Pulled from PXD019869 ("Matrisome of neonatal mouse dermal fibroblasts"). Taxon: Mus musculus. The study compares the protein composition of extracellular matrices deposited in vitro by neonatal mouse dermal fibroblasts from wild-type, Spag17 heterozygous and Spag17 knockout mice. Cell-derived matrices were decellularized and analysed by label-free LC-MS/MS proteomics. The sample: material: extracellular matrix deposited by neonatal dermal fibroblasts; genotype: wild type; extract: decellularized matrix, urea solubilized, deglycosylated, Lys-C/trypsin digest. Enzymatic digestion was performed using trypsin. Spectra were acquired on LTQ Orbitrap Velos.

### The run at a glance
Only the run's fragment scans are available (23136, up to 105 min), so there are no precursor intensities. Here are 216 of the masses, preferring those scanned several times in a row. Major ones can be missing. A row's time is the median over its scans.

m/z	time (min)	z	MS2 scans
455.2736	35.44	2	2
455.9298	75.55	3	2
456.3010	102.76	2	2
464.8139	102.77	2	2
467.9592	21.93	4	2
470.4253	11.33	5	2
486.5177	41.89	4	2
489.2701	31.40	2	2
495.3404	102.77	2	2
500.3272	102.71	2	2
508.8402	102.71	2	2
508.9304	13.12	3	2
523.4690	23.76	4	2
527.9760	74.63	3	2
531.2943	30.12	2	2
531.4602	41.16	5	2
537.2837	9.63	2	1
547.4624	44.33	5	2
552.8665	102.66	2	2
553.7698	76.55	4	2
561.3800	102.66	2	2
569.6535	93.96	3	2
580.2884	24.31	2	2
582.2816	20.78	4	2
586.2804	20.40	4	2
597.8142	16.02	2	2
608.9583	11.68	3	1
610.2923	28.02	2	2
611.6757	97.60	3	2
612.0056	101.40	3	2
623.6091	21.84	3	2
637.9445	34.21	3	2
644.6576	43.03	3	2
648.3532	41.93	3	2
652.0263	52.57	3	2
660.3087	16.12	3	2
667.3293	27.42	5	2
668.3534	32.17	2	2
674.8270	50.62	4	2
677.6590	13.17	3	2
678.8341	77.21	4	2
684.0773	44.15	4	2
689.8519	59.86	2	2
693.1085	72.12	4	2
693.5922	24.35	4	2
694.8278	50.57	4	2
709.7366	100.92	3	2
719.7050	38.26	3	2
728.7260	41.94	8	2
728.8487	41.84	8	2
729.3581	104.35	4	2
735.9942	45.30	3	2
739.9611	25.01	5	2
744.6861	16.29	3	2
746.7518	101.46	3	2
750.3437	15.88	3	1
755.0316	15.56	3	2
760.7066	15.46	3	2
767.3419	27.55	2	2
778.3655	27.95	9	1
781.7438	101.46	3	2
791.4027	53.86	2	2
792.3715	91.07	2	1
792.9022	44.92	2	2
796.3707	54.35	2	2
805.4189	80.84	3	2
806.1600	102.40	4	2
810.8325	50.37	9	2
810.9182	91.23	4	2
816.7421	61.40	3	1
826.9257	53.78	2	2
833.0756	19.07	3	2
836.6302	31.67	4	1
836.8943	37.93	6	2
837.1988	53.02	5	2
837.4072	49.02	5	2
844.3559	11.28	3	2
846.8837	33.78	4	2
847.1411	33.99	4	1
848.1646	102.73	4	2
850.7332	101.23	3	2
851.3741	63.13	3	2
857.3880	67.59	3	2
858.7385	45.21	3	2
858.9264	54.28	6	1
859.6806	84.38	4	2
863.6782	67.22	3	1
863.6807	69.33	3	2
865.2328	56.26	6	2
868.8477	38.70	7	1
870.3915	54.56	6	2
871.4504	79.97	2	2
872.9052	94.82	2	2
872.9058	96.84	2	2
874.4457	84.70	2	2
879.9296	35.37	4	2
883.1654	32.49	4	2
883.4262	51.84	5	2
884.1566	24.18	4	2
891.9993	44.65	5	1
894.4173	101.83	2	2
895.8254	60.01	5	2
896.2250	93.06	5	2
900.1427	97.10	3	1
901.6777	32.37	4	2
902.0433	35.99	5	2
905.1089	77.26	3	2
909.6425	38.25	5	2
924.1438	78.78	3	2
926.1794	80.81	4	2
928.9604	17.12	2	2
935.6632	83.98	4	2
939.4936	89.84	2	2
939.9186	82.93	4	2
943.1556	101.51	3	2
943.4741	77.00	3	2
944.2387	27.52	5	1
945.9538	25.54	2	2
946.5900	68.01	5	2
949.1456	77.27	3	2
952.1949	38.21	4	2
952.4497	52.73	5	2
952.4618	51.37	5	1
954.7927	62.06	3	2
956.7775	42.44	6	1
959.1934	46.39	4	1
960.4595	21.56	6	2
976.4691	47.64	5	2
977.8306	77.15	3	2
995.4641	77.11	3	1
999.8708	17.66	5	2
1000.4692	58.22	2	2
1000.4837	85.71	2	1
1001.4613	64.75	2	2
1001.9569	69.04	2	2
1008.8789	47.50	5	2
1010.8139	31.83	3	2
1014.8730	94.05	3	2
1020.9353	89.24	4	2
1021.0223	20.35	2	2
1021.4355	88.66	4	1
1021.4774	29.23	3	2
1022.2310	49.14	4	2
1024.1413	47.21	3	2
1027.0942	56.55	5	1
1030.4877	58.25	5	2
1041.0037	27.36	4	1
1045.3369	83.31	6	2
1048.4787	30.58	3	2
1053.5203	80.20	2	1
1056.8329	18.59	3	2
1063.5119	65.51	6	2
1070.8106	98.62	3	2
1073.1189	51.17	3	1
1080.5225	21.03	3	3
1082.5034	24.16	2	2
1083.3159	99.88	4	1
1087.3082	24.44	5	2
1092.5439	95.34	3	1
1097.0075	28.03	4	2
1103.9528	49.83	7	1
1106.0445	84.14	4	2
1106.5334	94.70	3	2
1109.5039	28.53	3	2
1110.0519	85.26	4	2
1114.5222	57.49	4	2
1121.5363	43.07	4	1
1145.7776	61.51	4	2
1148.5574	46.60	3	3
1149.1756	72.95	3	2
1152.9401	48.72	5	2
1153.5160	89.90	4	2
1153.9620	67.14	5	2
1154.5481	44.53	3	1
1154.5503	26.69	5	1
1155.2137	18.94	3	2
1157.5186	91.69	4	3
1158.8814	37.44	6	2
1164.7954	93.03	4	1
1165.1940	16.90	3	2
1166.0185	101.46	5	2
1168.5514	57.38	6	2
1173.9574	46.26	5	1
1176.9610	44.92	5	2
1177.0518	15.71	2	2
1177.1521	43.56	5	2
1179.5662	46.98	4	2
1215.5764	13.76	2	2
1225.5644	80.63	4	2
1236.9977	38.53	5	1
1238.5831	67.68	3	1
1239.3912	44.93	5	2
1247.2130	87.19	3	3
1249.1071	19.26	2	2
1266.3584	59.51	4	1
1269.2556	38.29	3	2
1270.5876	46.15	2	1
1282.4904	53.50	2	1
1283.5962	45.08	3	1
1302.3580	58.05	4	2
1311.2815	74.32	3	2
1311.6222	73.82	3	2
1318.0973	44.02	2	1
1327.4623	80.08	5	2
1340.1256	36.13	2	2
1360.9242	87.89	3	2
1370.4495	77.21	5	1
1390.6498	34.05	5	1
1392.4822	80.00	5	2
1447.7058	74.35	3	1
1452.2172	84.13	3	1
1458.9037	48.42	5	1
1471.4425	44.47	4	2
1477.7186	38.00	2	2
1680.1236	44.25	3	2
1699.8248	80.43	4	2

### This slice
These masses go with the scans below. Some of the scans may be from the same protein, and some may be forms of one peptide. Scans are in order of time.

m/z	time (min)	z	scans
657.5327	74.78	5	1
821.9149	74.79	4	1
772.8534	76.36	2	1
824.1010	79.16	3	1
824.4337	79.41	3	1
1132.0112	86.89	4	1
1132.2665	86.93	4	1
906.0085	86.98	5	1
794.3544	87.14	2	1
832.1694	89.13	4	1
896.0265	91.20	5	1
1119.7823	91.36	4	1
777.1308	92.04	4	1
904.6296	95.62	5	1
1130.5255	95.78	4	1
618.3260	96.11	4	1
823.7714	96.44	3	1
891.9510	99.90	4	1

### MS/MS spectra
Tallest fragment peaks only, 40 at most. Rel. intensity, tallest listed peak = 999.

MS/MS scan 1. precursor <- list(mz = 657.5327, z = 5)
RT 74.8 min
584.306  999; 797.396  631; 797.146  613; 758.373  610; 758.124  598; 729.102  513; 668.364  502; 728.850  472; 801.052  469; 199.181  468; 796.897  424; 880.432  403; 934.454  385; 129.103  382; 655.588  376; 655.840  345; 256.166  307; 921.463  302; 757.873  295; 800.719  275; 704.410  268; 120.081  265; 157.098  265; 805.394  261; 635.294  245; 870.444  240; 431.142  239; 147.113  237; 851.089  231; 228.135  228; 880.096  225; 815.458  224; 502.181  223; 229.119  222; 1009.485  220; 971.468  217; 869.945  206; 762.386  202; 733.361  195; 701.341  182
Peak assignments:
| m/z | ion |
|---|---|
| 147.113 | y1 |
| 668.364 | y6 |
| 584.306 | y10^2 |
| 762.386 | y20^3 |
| 805.394 | y21^3 |
| 851.089 | y22^3 |
| 880.096 | y23^3 |
| 934.454 | y24^3 |
| 157.098 | b2 |
| 256.166 | b3 |
| 870.444 | b8 |
| 129.103 | a2 |
| 120.081 | imm. F |
| 880.432 | y23^3 13C |
Likeliest peptide: VGVVQYSHEGTFEAIRLDDERVN(deam)SLSSFK
Posterior probability: 0.65
Could also be: VGVVQYSHEGTFEAIRLDDERVNSLSSFK as its M+1 isotope (0.20); other (0.15)
Source protein: Collagen alpha-2(VI) chain (Col6a2, Q02788)

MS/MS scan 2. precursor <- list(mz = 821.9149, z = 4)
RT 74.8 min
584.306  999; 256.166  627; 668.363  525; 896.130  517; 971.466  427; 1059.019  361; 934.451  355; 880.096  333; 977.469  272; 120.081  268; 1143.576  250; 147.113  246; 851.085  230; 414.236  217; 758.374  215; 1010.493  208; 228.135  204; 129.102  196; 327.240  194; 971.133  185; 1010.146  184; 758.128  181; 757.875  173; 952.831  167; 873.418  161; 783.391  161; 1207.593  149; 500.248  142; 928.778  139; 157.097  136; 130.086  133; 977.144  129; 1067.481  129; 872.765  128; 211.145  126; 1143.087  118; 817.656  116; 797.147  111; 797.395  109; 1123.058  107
Peak assignments:
| m/z | ion |
|---|---|
| 147.113 | y1 |
| 668.363 | y6 |
| 783.391 | y7 |
| 584.306 | y10^2 |
| 1143.087 | y20^2 |
| 1207.593 | y21^2 |
| 851.085 | y22^3 |
| 880.096 | y23^3 |
| 934.451 | y24^3 |
| 977.144 | y25^3 |
| 757.875 | y26^4 |
| 157.097 | b2 |
| 256.166 | b3 |
| 500.248 | b9^2 |
| 1059.019 | b19^2 |
| 872.765 | b23^3 |
| 130.086 | y1-NH3 |
| 129.102 | a2 |
| 228.135 | internal-VQ |
| 120.081 | imm. F |
| 758.128 | y26^4 13C |
| 758.374 | y26^4 13C2 |
Likeliest peptide: VGVVQYSHEGTFEAIRLDDERVN(deam)SLSSFK as its M+1 isotope
Posterior probability: 0.90
Source protein: Collagen alpha-2(VI) chain (Col6a2, Q02788)

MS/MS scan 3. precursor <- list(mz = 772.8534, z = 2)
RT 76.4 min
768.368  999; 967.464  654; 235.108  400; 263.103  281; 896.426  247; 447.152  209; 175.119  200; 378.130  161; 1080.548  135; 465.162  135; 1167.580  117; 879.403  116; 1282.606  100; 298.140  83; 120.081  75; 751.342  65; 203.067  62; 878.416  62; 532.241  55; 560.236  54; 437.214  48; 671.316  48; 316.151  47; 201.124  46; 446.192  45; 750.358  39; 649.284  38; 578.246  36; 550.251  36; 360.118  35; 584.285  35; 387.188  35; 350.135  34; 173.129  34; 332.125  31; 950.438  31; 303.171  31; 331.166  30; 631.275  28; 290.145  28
Peak assignments:
| m/z | ion |
|---|---|
| 175.119 | y1 |
| 290.145 | y2 |
| 437.214 | y3 |
| 584.285 | y4 |
| 671.316 | y5 |
| 768.368 | y6 |
| 896.426 | y7 |
| 967.464 | y8 |
| 1080.548 | y9 |
| 1167.580 | y10 |
| 1282.606 | y11 |
| 263.103 | b2 |
| 378.130 | b3 |
| 465.162 | b4 |
| 578.246 | b5 |
| 649.284 | b6 |
| 750.358 | y6-H2O |
| 751.342 | y6-NH3 |
| 878.416 | y7-H2O |
| 879.403 | y7-NH3 |
| 950.438 | y8-NH3 |
| 360.118 | b3-H2O |
| 447.152 | b4-H2O |
| 560.236 | b5-H2O |
| 631.275 | b6-H2O |
| 235.108 | a2 |
| 350.135 | a3 |
| 550.251 | a5 |
| 173.129 | internal-SL-CO |
| 201.124 | internal-SL |
| 203.067 | internal-DS |
| 298.140 | internal-DSL-H2O |
| 316.151 | internal-DSL |
| 387.188 | internal-DSLA |
| 120.081 | imm. F |
Likeliest peptide: DFDSLAQPSFFDR
Posterior probability: 0.99
Source protein: Collagen alpha-2(VI) chain (Col6a2, Q02788)

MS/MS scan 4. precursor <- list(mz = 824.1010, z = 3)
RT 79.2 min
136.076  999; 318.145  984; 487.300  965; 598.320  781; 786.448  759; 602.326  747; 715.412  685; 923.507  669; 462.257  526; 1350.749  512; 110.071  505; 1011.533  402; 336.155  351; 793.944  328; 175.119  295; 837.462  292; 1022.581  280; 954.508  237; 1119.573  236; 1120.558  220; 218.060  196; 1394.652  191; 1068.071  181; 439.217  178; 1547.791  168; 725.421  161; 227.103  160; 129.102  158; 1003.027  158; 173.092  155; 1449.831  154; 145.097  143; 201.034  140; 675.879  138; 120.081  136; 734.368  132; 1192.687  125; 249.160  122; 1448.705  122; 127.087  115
Peak assignments:
| m/z | ion |
|---|---|
| 175.119 | y1 |
| 487.300 | y4 |
| 602.326 | y5 |
| 715.412 | y6 |
| 786.448 | y7 |
| 923.507 | y8 |
| 462.257 | y8^2 |
| 1022.581 | y9 |
| 1192.687 | y11 |
| 1350.749 | y13 |
| 675.879 | y13^2 |
| 1449.831 | y14 |
| 725.421 | y14^2 |
| 793.944 | y15^2 |
| 837.462 | y16^2 |
| 954.508 | y18^2 |
| 1011.533 | y19^2 |
| 1068.071 | y20^2 |
| 173.092 | b2 |
| 336.155 | b3 |
| 1448.705 | b14 |
| 1547.791 | b15 |
| 1003.027 | y19-NH3^2 |
| 318.145 | b3-H2O |
| 145.097 | a2 |
| 110.071 | imm. H |
| 120.081 | imm. F |
| 136.076 | imm. Y |
Likeliest peptide: ATYLNSFSHVGTGIVHAIN(deam)NVVR
Posterior probability: 0.95
Source protein: Collagen alpha-2(VI) chain (Col6a2, Q02788)

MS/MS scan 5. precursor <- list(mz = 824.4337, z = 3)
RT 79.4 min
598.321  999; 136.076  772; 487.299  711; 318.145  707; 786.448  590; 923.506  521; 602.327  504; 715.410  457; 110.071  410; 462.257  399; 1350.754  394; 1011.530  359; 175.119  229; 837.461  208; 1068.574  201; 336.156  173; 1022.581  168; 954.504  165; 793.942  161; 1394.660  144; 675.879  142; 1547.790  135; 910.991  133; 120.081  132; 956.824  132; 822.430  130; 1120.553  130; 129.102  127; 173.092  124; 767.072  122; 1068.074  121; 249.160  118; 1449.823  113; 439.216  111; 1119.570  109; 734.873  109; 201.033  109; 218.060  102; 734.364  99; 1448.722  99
Peak assignments:
| m/z | ion |
|---|---|
| 175.119 | y1 |
| 487.299 | y4 |
| 602.327 | y5 |
| 715.410 | y6 |
| 786.448 | y7 |
| 923.506 | y8 |
| 462.257 | y8^2 |
| 1022.581 | y9 |
| 1350.754 | y13 |
| 675.879 | y13^2 |
| 1449.823 | y14 |
| 793.942 | y15^2 |
| 837.461 | y16^2 |
| 910.991 | y17^2 |
| 954.504 | y18^2 |
| 1011.530 | y19^2 |
| 1068.074 | y20^2 |
| 173.092 | b2 |
| 336.156 | b3 |
| 1120.553 | b10 |
| 1448.722 | b14 |
| 1547.790 | b15 |
| 318.145 | b3-H2O |
| 110.071 | imm. H |
| 120.081 | imm. F |
| 136.076 | imm. Y |
| 1068.574 | y20^2 13C |
Likeliest peptide: ATYLNSFSHVGTGIVHAIN(deam)NVVR as its M+1 isotope
Posterior probability: 0.90
Source protein: Collagen alpha-2(VI) chain (Col6a2, Q02788)

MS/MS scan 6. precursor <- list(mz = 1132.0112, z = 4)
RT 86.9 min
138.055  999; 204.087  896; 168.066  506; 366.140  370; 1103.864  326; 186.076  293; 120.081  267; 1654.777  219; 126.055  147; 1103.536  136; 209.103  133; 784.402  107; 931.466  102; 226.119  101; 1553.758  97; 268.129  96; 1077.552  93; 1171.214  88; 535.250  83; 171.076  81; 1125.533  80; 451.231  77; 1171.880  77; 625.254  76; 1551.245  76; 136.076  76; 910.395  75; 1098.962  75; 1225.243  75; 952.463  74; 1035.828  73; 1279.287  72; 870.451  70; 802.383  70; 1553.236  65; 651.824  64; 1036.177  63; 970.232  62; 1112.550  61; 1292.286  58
Peak assignments: nothing assigned
Likeliest peptide: no peptide assigned

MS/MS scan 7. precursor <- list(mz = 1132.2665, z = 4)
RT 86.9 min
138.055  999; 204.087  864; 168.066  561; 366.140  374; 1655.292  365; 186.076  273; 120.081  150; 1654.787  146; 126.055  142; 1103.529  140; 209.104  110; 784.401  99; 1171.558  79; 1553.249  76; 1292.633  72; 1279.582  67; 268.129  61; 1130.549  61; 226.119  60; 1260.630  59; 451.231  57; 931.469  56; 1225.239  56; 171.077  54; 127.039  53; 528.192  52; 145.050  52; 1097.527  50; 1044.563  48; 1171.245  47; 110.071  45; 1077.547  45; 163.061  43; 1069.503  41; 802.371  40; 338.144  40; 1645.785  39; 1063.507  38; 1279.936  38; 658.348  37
Peak assignments:
| m/z | ion |
|---|---|
| 658.348 | y5 |
| 209.104 | b2 |
| 338.144 | b3 |
| 451.231 | b4 |
| 226.119 | b4^2 |
| 784.401 | b7 |
| 931.469 | b8 |
| 1044.563 | b9 |
| 1260.630 | b11 |
| 138.055 | HexNAc fragment oxonium |
| 168.066 | HexNAc-2H2O oxonium |
| 186.076 | HexNAc-H2O oxonium |
| 204.087 | HexNAc oxonium |
| 366.140 | HexHexNAc oxonium |
| 528.192 | Hex2HexNAc oxonium |
| 1103.529 | Y1^3 |
| 1225.239 | Y3^3 |
| 1553.249 | Y0^2 |
| 1654.787 | Y1^2 |
| 110.071 | imm. H |
| 120.081 | imm. F |
| 1655.292 | Y1^2 13C |
Likeliest peptide: HAELSFVFLTDGVTGNDSLEESVHSMRK carrying about 1420 Da of N-glycan of unsettled composition, taking the precursor as the M+1 isotope peak
Posterior probability: 0.90
Source protein: Collagen alpha-2(VI) chain (Col6a2, Q02788)

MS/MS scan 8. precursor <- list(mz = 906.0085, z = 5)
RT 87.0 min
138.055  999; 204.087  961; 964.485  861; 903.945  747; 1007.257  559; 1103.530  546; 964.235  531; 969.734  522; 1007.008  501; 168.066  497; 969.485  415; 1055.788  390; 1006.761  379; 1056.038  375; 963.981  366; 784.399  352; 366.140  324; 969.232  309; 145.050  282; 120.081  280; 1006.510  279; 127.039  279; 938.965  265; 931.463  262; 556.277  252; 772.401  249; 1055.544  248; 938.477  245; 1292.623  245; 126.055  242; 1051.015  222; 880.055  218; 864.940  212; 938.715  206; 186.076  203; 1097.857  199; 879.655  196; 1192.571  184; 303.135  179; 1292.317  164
Peak assignments: nothing assigned
Likeliest peptide: unidentified

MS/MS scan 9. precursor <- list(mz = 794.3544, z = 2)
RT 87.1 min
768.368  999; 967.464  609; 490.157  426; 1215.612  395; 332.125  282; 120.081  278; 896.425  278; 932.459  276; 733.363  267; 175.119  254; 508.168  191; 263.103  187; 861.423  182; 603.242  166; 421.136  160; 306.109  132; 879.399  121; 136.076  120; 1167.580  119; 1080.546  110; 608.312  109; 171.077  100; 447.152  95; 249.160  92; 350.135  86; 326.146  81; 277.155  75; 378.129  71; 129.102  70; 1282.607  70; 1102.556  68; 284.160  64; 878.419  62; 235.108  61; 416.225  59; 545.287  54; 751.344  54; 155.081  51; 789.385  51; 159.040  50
Relative to scan 3, this peptide measures about 43.00 Da heavier. Shared peaks include that scan's y1, y6, y7, y8, y9, y10 and y11. Moved by the same mass: scan 3's b2 to 306.109, b3 to 421.136, b4 to 508.168.
Peak assignments:
| m/z | ion |
|---|---|
| 175.119 | y1 |
| 768.368 | y6 |
| 896.425 | y7 |
| 967.464 | y8 |
| 1080.546 | y9 |
| 1167.580 | y10 |
| 1282.607 | y11 |
| 159.040 | b1 |
| 306.109 | b2 |
| 421.136 | b3 |
| 508.168 | b4 |
| 751.344 | y6-NH3 |
| 878.419 | y7-H2O |
| 879.399 | y7-NH3 |
| 490.157 | b4-H2O |
| 603.242 | b5-H2O |
| 235.108 | internal-SF |
| 263.103 | internal-FD |
| 332.125 | internal-FDS-H2O |
| 350.135 | internal-FDS |
| 120.081 | imm. F |
Likeliest peptide: (carb)-DFDSLAQPSFFDR
Posterior probability: 0.90
Source protein: Collagen alpha-2(VI) chain (Col6a2, Q02788)

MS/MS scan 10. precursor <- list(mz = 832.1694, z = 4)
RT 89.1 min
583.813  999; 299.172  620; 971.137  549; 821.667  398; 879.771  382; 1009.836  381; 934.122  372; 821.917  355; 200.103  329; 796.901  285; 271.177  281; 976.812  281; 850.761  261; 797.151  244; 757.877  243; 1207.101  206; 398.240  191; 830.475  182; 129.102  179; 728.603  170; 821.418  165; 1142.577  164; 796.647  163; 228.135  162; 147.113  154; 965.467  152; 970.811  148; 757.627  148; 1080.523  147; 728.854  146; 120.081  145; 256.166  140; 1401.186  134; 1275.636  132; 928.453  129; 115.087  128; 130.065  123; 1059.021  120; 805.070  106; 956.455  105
Peak assignments:
| m/z | ion |
|---|---|
| 147.113 | y1 |
| 583.813 | y10^2 |
| 1142.577 | y20^2 |
| 1207.101 | y21^2 |
| 805.070 | y21^3 |
| 1275.636 | y22^2 |
| 850.761 | y22^3 |
| 879.771 | y23^3 |
| 934.122 | y24^3 |
| 976.812 | y25^3 |
| 1009.836 | y26^3 |
| 757.627 | y26^4 |
| 796.647 | y28^4 |
| 200.103 | b2 |
| 299.172 | b3 |
| 398.240 | b4 |
| 1080.523 | b19^2 |
| 129.102 | y1-H2O |
| 115.087 | a1 |
| 271.177 | a3 |
| 228.135 | internal-VQ |
| 256.166 | internal-GVV |
| 120.081 | imm. F |
| 757.877 | y26^4 13C |
| 796.901 | y28^4 13C |
| 797.151 | y28^4 13C2 |
Likeliest peptide: (carb)-VGVVQYSHEGTFEAIRLDDERVNSLSSFK
Posterior probability: 0.40
Could also be: other (0.60)
Source protein: Collagen alpha-2(VI) chain (Col6a2, Q02788), if the peptide is right

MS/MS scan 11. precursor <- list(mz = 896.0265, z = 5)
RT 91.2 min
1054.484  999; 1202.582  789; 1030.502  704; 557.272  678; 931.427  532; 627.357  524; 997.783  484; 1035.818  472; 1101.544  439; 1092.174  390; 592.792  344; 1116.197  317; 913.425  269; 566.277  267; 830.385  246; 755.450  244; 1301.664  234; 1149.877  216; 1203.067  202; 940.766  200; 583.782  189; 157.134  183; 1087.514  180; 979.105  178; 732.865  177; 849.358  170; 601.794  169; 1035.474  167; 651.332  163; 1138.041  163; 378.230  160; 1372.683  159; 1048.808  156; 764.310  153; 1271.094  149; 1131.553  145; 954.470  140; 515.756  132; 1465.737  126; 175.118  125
Peak assignments:
| m/z | ion |
|---|---|
| 175.118 | y1 |
| 627.357 | y5 |
| 755.450 | y6 |
| 378.230 | y6^2 |
| 1101.544 | y9 |
| 1301.664 | y11 |
| 651.332 | y11^2 |
| 732.865 | y12^2 |
| 954.470 | y16^2 |
| 1087.514 | y18^2 |
| 1138.041 | y19^2 |
| 1271.094 | y21^2 |
| 997.783 | y25^3 |
| 1035.474 | y26^3 |
| 1054.484 | y27^3 |
| 1092.174 | y28^3 |
| 830.385 | b7 |
| 931.427 | b8 |
| 1030.502 | b9 |
| 515.756 | b9^2 |
| 1131.553 | b10 |
| 566.277 | b10^2 |
| 1202.582 | b11 |
| 601.794 | b11^2 |
| 1372.683 | b13 |
| 913.425 | b8-H2O |
| 557.272 | b10-H2O^2 |
| 592.792 | b11-H2O^2 |
| 157.134 | a2 |
| 1035.818 | y26^3 13C |
Likeliest peptide: ALC(cam)DRDVTVTAIGIGDMFHETHESENLYSIAC(cam)DKPQQVR
Posterior probability: 0.90
Source protein: Collagen alpha-2(VI) chain (Col6a2, Q02788)

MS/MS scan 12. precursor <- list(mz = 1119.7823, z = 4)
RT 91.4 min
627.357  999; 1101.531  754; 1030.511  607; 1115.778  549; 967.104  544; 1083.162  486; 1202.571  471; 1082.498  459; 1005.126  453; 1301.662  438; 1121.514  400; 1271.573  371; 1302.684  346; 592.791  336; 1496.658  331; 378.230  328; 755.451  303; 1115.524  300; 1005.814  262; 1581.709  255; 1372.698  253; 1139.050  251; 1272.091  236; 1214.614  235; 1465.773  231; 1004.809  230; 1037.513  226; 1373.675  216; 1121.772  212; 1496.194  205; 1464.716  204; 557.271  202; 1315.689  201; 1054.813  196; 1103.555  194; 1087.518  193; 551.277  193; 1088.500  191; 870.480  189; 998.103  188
Same neutral mass as scan 11, at another charge and at about the same time. Recurring here: scan 11's b11, b13, y5, y6, y6^2, y9, y11 and y18^2.
Peak assignments:
| m/z | ion |
|---|---|
| 627.357 | y5 |
| 755.451 | y6 |
| 378.230 | y6^2 |
| 870.480 | y7 |
| 1101.531 | y9 |
| 551.277 | y9^2 |
| 1214.614 | y10 |
| 1301.662 | y11 |
| 1464.716 | y12 |
| 1087.518 | y18^2 |
| 1496.194 | y25^2 |
| 1030.511 | b9 |
| 1202.571 | b11 |
| 1315.689 | b12 |
| 1372.698 | b13 |
| 967.104 | b26^3 |
| 1004.809 | b27^3 |
| 557.271 | b10-H2O^2 |
| 592.791 | b11-H2O^2 |
| 1115.524 | prec-NH3^4 |
| 1115.778 | prec-NH3^4 13C |
Likeliest peptide: ALC(cam)DRDVTVTAIGIGDMFHETHESENLYSIAC(cam)DKPQQVR
Posterior probability: 0.90
Source protein: Collagen alpha-2(VI) chain (Col6a2, Q02788)

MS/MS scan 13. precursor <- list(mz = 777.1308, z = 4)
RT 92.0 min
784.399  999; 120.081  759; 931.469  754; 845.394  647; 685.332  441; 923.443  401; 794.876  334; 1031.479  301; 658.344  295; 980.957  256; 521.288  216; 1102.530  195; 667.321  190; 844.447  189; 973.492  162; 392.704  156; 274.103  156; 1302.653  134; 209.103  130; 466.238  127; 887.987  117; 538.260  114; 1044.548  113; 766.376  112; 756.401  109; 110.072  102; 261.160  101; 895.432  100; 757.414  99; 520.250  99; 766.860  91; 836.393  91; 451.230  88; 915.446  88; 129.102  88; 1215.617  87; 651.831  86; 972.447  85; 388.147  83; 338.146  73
Peak assignments:
| m/z | ion |
|---|---|
| 521.288 | y4 |
| 658.344 | y5 |
| 757.414 | y6 |
| 844.447 | y7 |
| 973.492 | y8 |
| 1102.530 | y9 |
| 1215.617 | y10 |
| 1302.653 | y11 |
| 651.831 | y11^2 |
| 794.876 | y14^2 |
| 845.394 | y15^2 |
| 923.443 | y17^2 |
| 980.957 | y18^2 |
| 1031.479 | y19^2 |
| 209.103 | b2 |
| 338.146 | b3 |
| 451.230 | b4 |
| 538.260 | b5 |
| 685.332 | b6 |
| 784.399 | b7 |
| 392.704 | b7^2 |
| 931.469 | b8 |
| 466.238 | b8^2 |
| 1044.548 | b9 |
| 129.102 | y1-H2O |
| 972.447 | y18-NH3^2 |
| 520.250 | b5-H2O |
| 667.321 | b6-H2O |
| 756.401 | a7 |
| 261.160 | internal-FL |
| 274.103 | internal-TDG |
| 388.147 | internal-TGND |
| 110.072 | imm. H |
| 120.081 | imm. F |
Likeliest peptide: HAELSFVFLTDGVTGNDSLEESVHSMRK
Posterior probability: 0.99
Source protein: Collagen alpha-2(VI) chain (Col6a2, Q02788)

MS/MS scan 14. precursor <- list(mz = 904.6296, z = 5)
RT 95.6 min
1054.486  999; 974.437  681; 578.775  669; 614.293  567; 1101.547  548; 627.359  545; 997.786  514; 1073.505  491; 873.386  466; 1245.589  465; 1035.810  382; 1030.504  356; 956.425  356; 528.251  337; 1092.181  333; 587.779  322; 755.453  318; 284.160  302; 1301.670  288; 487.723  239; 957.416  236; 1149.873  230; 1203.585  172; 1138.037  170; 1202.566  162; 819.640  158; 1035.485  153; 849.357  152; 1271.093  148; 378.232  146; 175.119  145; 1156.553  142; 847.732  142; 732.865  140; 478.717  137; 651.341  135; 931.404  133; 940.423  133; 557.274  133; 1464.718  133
Against scan 12, this peptide measures about 43.01 Da heavier. The peaks in common include that scan's y5, y6, y6^2, y9, y11 and y12. Shifted by that mass: that scan's b9 to 1073.505, b11 to 1245.589.
Peak assignments:
| m/z | ion |
|---|---|
| 175.119 | y1 |
| 627.359 | y5 |
| 755.453 | y6 |
| 378.232 | y6^2 |
| 1030.504 | y8 |
| 1101.547 | y9 |
| 1301.670 | y11 |
| 651.341 | y11^2 |
| 1464.718 | y12 |
| 732.865 | y12^2 |
| 1138.037 | y19^2 |
| 1202.566 | y20^2 |
| 1271.093 | y21^2 |
| 847.732 | y21^3 |
| 997.786 | y25^3 |
| 1035.485 | y26^3 |
| 1054.486 | y27^3 |
| 1092.181 | y28^3 |
| 873.386 | b7 |
| 974.437 | b8 |
| 487.723 | b8^2 |
| 1073.505 | b9 |
| 587.779 | b10^2 |
| 1245.589 | b11 |
| 956.425 | b8-H2O |
| 957.416 | b8-NH3 |
| 478.717 | b8-H2O^2 |
| 528.251 | b9-H2O^2 |
| 1156.553 | b10-H2O |
| 578.775 | b10-H2O^2 |
| 614.293 | b11-H2O^2 |
| 1035.810 | y26^3 13C |
Likeliest peptide: (carb)-ALC(cam)DRDVTVTAIGIGDMFHETHESENLYSIAC(cam)DKPQQVR
Posterior probability: 0.80
Could also be: other (0.20)
Source protein: Collagen alpha-2(VI) chain (Col6a2, Q02788), if the peptide is right

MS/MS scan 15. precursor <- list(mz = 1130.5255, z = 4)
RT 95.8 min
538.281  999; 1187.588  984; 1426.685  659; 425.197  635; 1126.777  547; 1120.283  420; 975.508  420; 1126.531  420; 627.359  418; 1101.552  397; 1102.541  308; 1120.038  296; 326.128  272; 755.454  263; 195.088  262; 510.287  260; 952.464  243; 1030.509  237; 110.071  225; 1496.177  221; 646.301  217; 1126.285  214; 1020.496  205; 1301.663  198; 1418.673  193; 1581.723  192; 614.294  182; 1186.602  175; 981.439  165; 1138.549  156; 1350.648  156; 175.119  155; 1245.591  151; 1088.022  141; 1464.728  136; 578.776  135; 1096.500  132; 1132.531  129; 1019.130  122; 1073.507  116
Peak assignments:
| m/z | ion |
|---|---|
| 175.119 | y1 |
| 627.359 | y5 |
| 755.454 | y6 |
| 1030.509 | y8 |
| 1101.552 | y9 |
| 1301.663 | y11 |
| 1464.728 | y12 |
| 1496.177 | y25^2 |
| 1073.507 | b9 |
| 1245.591 | b11 |
| 981.439 | b26^3 |
| 1019.130 | b27^3 |
| 578.776 | b10-H2O^2 |
| 614.294 | b11-H2O^2 |
| 1126.285 | prec-NH3^4 |
| 110.071 | imm. H |
| 1126.531 | prec-NH3^4 13C |
| 1126.777 | prec-NH3^4 13C2 |
Likeliest peptide: (carb)-ALC(cam)DRDVTVTAIGIGDMFHETHESENLYSIAC(cam)DKPQQVR
Posterior probability: 0.25
Could also be: other (0.75)
Source protein: Collagen alpha-2(VI) chain (Col6a2, Q02788), if the peptide is right

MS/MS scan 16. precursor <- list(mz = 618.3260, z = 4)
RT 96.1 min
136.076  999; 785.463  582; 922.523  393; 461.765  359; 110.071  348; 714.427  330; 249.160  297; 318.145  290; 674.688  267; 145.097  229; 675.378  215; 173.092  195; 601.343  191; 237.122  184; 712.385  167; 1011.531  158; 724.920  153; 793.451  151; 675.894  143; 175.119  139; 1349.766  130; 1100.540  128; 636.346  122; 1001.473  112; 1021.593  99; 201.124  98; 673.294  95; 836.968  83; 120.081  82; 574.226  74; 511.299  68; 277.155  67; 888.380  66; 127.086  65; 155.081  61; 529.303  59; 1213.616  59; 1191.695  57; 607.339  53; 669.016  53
The same neutral mass as scan 4, in a different charge state, but 17 min later. A modification may sit on another residue here, which would move the fragments between the two sites. Shared peaks include that scan's b2, y1 and y19^2.
Peak assignments:
| m/z | ion |
|---|---|
| 175.119 | y1 |
| 601.343 | y5 |
| 714.427 | y6 |
| 785.463 | y7 |
| 922.523 | y8 |
| 461.765 | y8^2 |
| 1021.593 | y9 |
| 511.299 | y9^2 |
| 1191.695 | y11 |
| 1349.766 | y13 |
| 724.920 | y14^2 |
| 793.451 | y15^2 |
| 529.303 | y15^3 |
| 836.968 | y16^2 |
| 607.339 | y17^3 |
| 636.346 | y18^3 |
| 1011.531 | y19^2 |
| 674.688 | y19^3 |
| 712.385 | y20^3 |
| 173.092 | b2 |
| 155.081 | b2-H2O |
| 318.145 | b3-H2O |
| 145.097 | a2 |
| 249.160 | internal-YL-CO |
| 277.155 | internal-YL |
| 110.071 | imm. H |
| 120.081 | imm. F |
| 136.076 | imm. Y |
Likeliest peptide: ATYLN(deam)SFSHVGTGIVHAINNVVR
Posterior probability: 0.95
Source protein: Collagen alpha-2(VI) chain (Col6a2, Q02788)

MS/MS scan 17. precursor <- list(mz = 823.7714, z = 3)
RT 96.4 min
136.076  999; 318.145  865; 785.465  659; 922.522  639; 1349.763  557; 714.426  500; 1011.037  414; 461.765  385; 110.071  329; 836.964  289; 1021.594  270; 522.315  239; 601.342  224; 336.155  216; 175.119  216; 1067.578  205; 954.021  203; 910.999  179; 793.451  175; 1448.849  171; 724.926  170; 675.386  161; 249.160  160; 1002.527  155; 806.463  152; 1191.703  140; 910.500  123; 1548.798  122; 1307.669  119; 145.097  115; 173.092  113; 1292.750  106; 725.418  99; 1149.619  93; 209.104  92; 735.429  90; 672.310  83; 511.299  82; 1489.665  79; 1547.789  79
Relative to scan 16, the neutral mass is about 0.98 Da lighter. Recurring here: scan 16's y8^2, y9, y9^2, y11, y13, y14^2, y15^2 and y16^2. Moved by the same mass, divided by the ion's charge: that scan's y19^2 to 1011.037.
Peak assignments:
| m/z | ion |
|---|---|
| 175.119 | y1 |
| 601.342 | y5 |
| 714.426 | y6 |
| 785.465 | y7 |
| 922.522 | y8 |
| 461.765 | y8^2 |
| 1021.594 | y9 |
| 511.299 | y9^2 |
| 1191.703 | y11 |
| 1292.750 | y12 |
| 1349.763 | y13 |
| 675.386 | y13^2 |
| 724.926 | y14^2 |
| 793.451 | y15^2 |
| 836.964 | y16^2 |
| 910.500 | y17^2 |
| 954.021 | y18^2 |
| 1011.037 | y19^2 |
| 1067.578 | y20^2 |
| 173.092 | b2 |
| 336.155 | b3 |
| 1547.789 | b15 |
| 1002.527 | y19-NH3^2 |
| 318.145 | b3-H2O |
| 145.097 | a2 |
| 209.104 | internal-HA |
| 110.071 | imm. H |
| 136.076 | imm. Y |
| 910.999 | y17^2 13C |
| 1548.798 | b15 13C |
Likeliest peptide: ATYLNSFSHVGTGIVHAINNVVR
Posterior probability: 0.99
Source protein: Collagen alpha-2(VI) chain (Col6a2, Q02788)

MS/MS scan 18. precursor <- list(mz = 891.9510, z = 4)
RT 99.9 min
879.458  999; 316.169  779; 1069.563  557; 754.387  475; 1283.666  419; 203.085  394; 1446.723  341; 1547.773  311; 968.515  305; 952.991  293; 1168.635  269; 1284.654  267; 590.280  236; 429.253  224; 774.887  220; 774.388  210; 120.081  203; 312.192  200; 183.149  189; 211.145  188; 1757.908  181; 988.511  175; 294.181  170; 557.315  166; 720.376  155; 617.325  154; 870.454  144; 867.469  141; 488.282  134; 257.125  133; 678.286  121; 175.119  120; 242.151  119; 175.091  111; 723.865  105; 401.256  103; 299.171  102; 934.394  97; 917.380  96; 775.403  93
Peak assignments:
| m/z | ion |
|---|---|
| 175.119 | y1 |
| 488.282 | y4 |
| 617.325 | y5 |
| 754.387 | y6 |
| 867.469 | y7 |
| 968.515 | y8 |
| 1069.563 | y9 |
| 1168.635 | y10 |
| 1283.666 | y11 |
| 1446.723 | y12 |
| 723.865 | y12^2 |
| 1547.773 | y13 |
| 774.388 | y13^2 |
| 1757.908 | y15 |
| 879.458 | y15^2 |
| 952.991 | y16^2 |
| 988.511 | y17^2 |
| 203.085 | b2 |
| 316.169 | b3 |
| 429.253 | b4 |
| 557.315 | b5 |
| 720.376 | b6 |
| 870.454 | y15-H2O^2 |
| 175.091 | a2 |
| 401.256 | a4 |
| 183.149 | internal-PL-CO |
| 211.145 | internal-PL |
| 242.151 | internal-LQ |
| 257.125 | internal-QQ |
| 294.181 | internal-PLT-H2O |
| 299.171 | internal-QVA |
| 312.192 | internal-PLT |
| 590.280 | internal-PLTYN(deam) |
| 120.081 | imm. F |
| 774.887 | y13^2 13C |
Likeliest peptide: MALLQYGSQNQQQVAFPLTYN(deam)VTTIHEALER
Posterior probability: 0.99
Source protein: Collagen alpha-2(VI) chain (Col6a2, Q02788)

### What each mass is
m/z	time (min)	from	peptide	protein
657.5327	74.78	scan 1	VGVVQYSHEGTFEAIRLDDERVN(deam)SLSSFK (uncertain)	Col6a2
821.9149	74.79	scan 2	VGVVQYSHEGTFEAIRLDDERVN(deam)SLSSFK as its M+1 isotope	Col6a2
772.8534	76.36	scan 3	DFDSLAQPSFFDR	Col6a2
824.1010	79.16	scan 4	ATYLNSFSHVGTGIVHAIN(deam)NVVR	Col6a2
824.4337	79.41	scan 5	ATYLNSFSHVGTGIVHAIN(deam)NVVR as its M+1 isotope	Col6a2
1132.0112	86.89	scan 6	no label	-
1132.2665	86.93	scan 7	HAELSFVFLTDGVTGNDSLEESVHSMRK, glycosylated (about 1420 Da of glycan, composition uncertain), taking the precursor as the M+1 isotope peak	Col6a2
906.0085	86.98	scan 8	no label	-
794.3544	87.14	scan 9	(carb)-DFDSLAQPSFFDR	Col6a2
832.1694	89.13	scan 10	(carb)-VGVVQYSHEGTFEAIRLDDERVNSLSSFK (only a guess)	Col6a2, if the peptide is right
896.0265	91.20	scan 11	ALC(cam)DRDVTVTAIGIGDMFHETHESENLYSIAC(cam)DKPQQVR	Col6a2
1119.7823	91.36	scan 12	ALC(cam)DRDVTVTAIGIGDMFHETHESENLYSIAC(cam)DKPQQVR	Col6a2
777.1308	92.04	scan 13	HAELSFVFLTDGVTGNDSLEESVHSMRK	Col6a2
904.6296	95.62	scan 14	(carb)-ALC(cam)DRDVTVTAIGIGDMFHETHESENLYSIAC(cam)DKPQQVR (uncertain)	Col6a2, if the peptide is right
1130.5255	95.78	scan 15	(carb)-ALC(cam)DRDVTVTAIGIGDMFHETHESENLYSIAC(cam)DKPQQVR (only a guess)	Col6a2, if the peptide is right
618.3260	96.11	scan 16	ATYLN(deam)SFSHVGTGIVHAINNVVR	Col6a2
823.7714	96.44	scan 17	ATYLNSFSHVGTGIVHAINNVVR	Col6a2
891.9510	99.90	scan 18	MALLQYGSQNQQQVAFPLTYN(deam)VTTIHEALER	Col6a2

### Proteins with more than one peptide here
- Scans 1, 2, 3, 4, 5, 7, 9, 11, 12, 13, 16, 17 and 18: 6 peptides of Collagen alpha-2(VI) chain (Col6a2, Q02788). These scans cover residues 675-703, 761-799, 892-945, 954-981 and 1016-1028 of its 1034 residues. Scans 10, 14 and 15 may belong here too.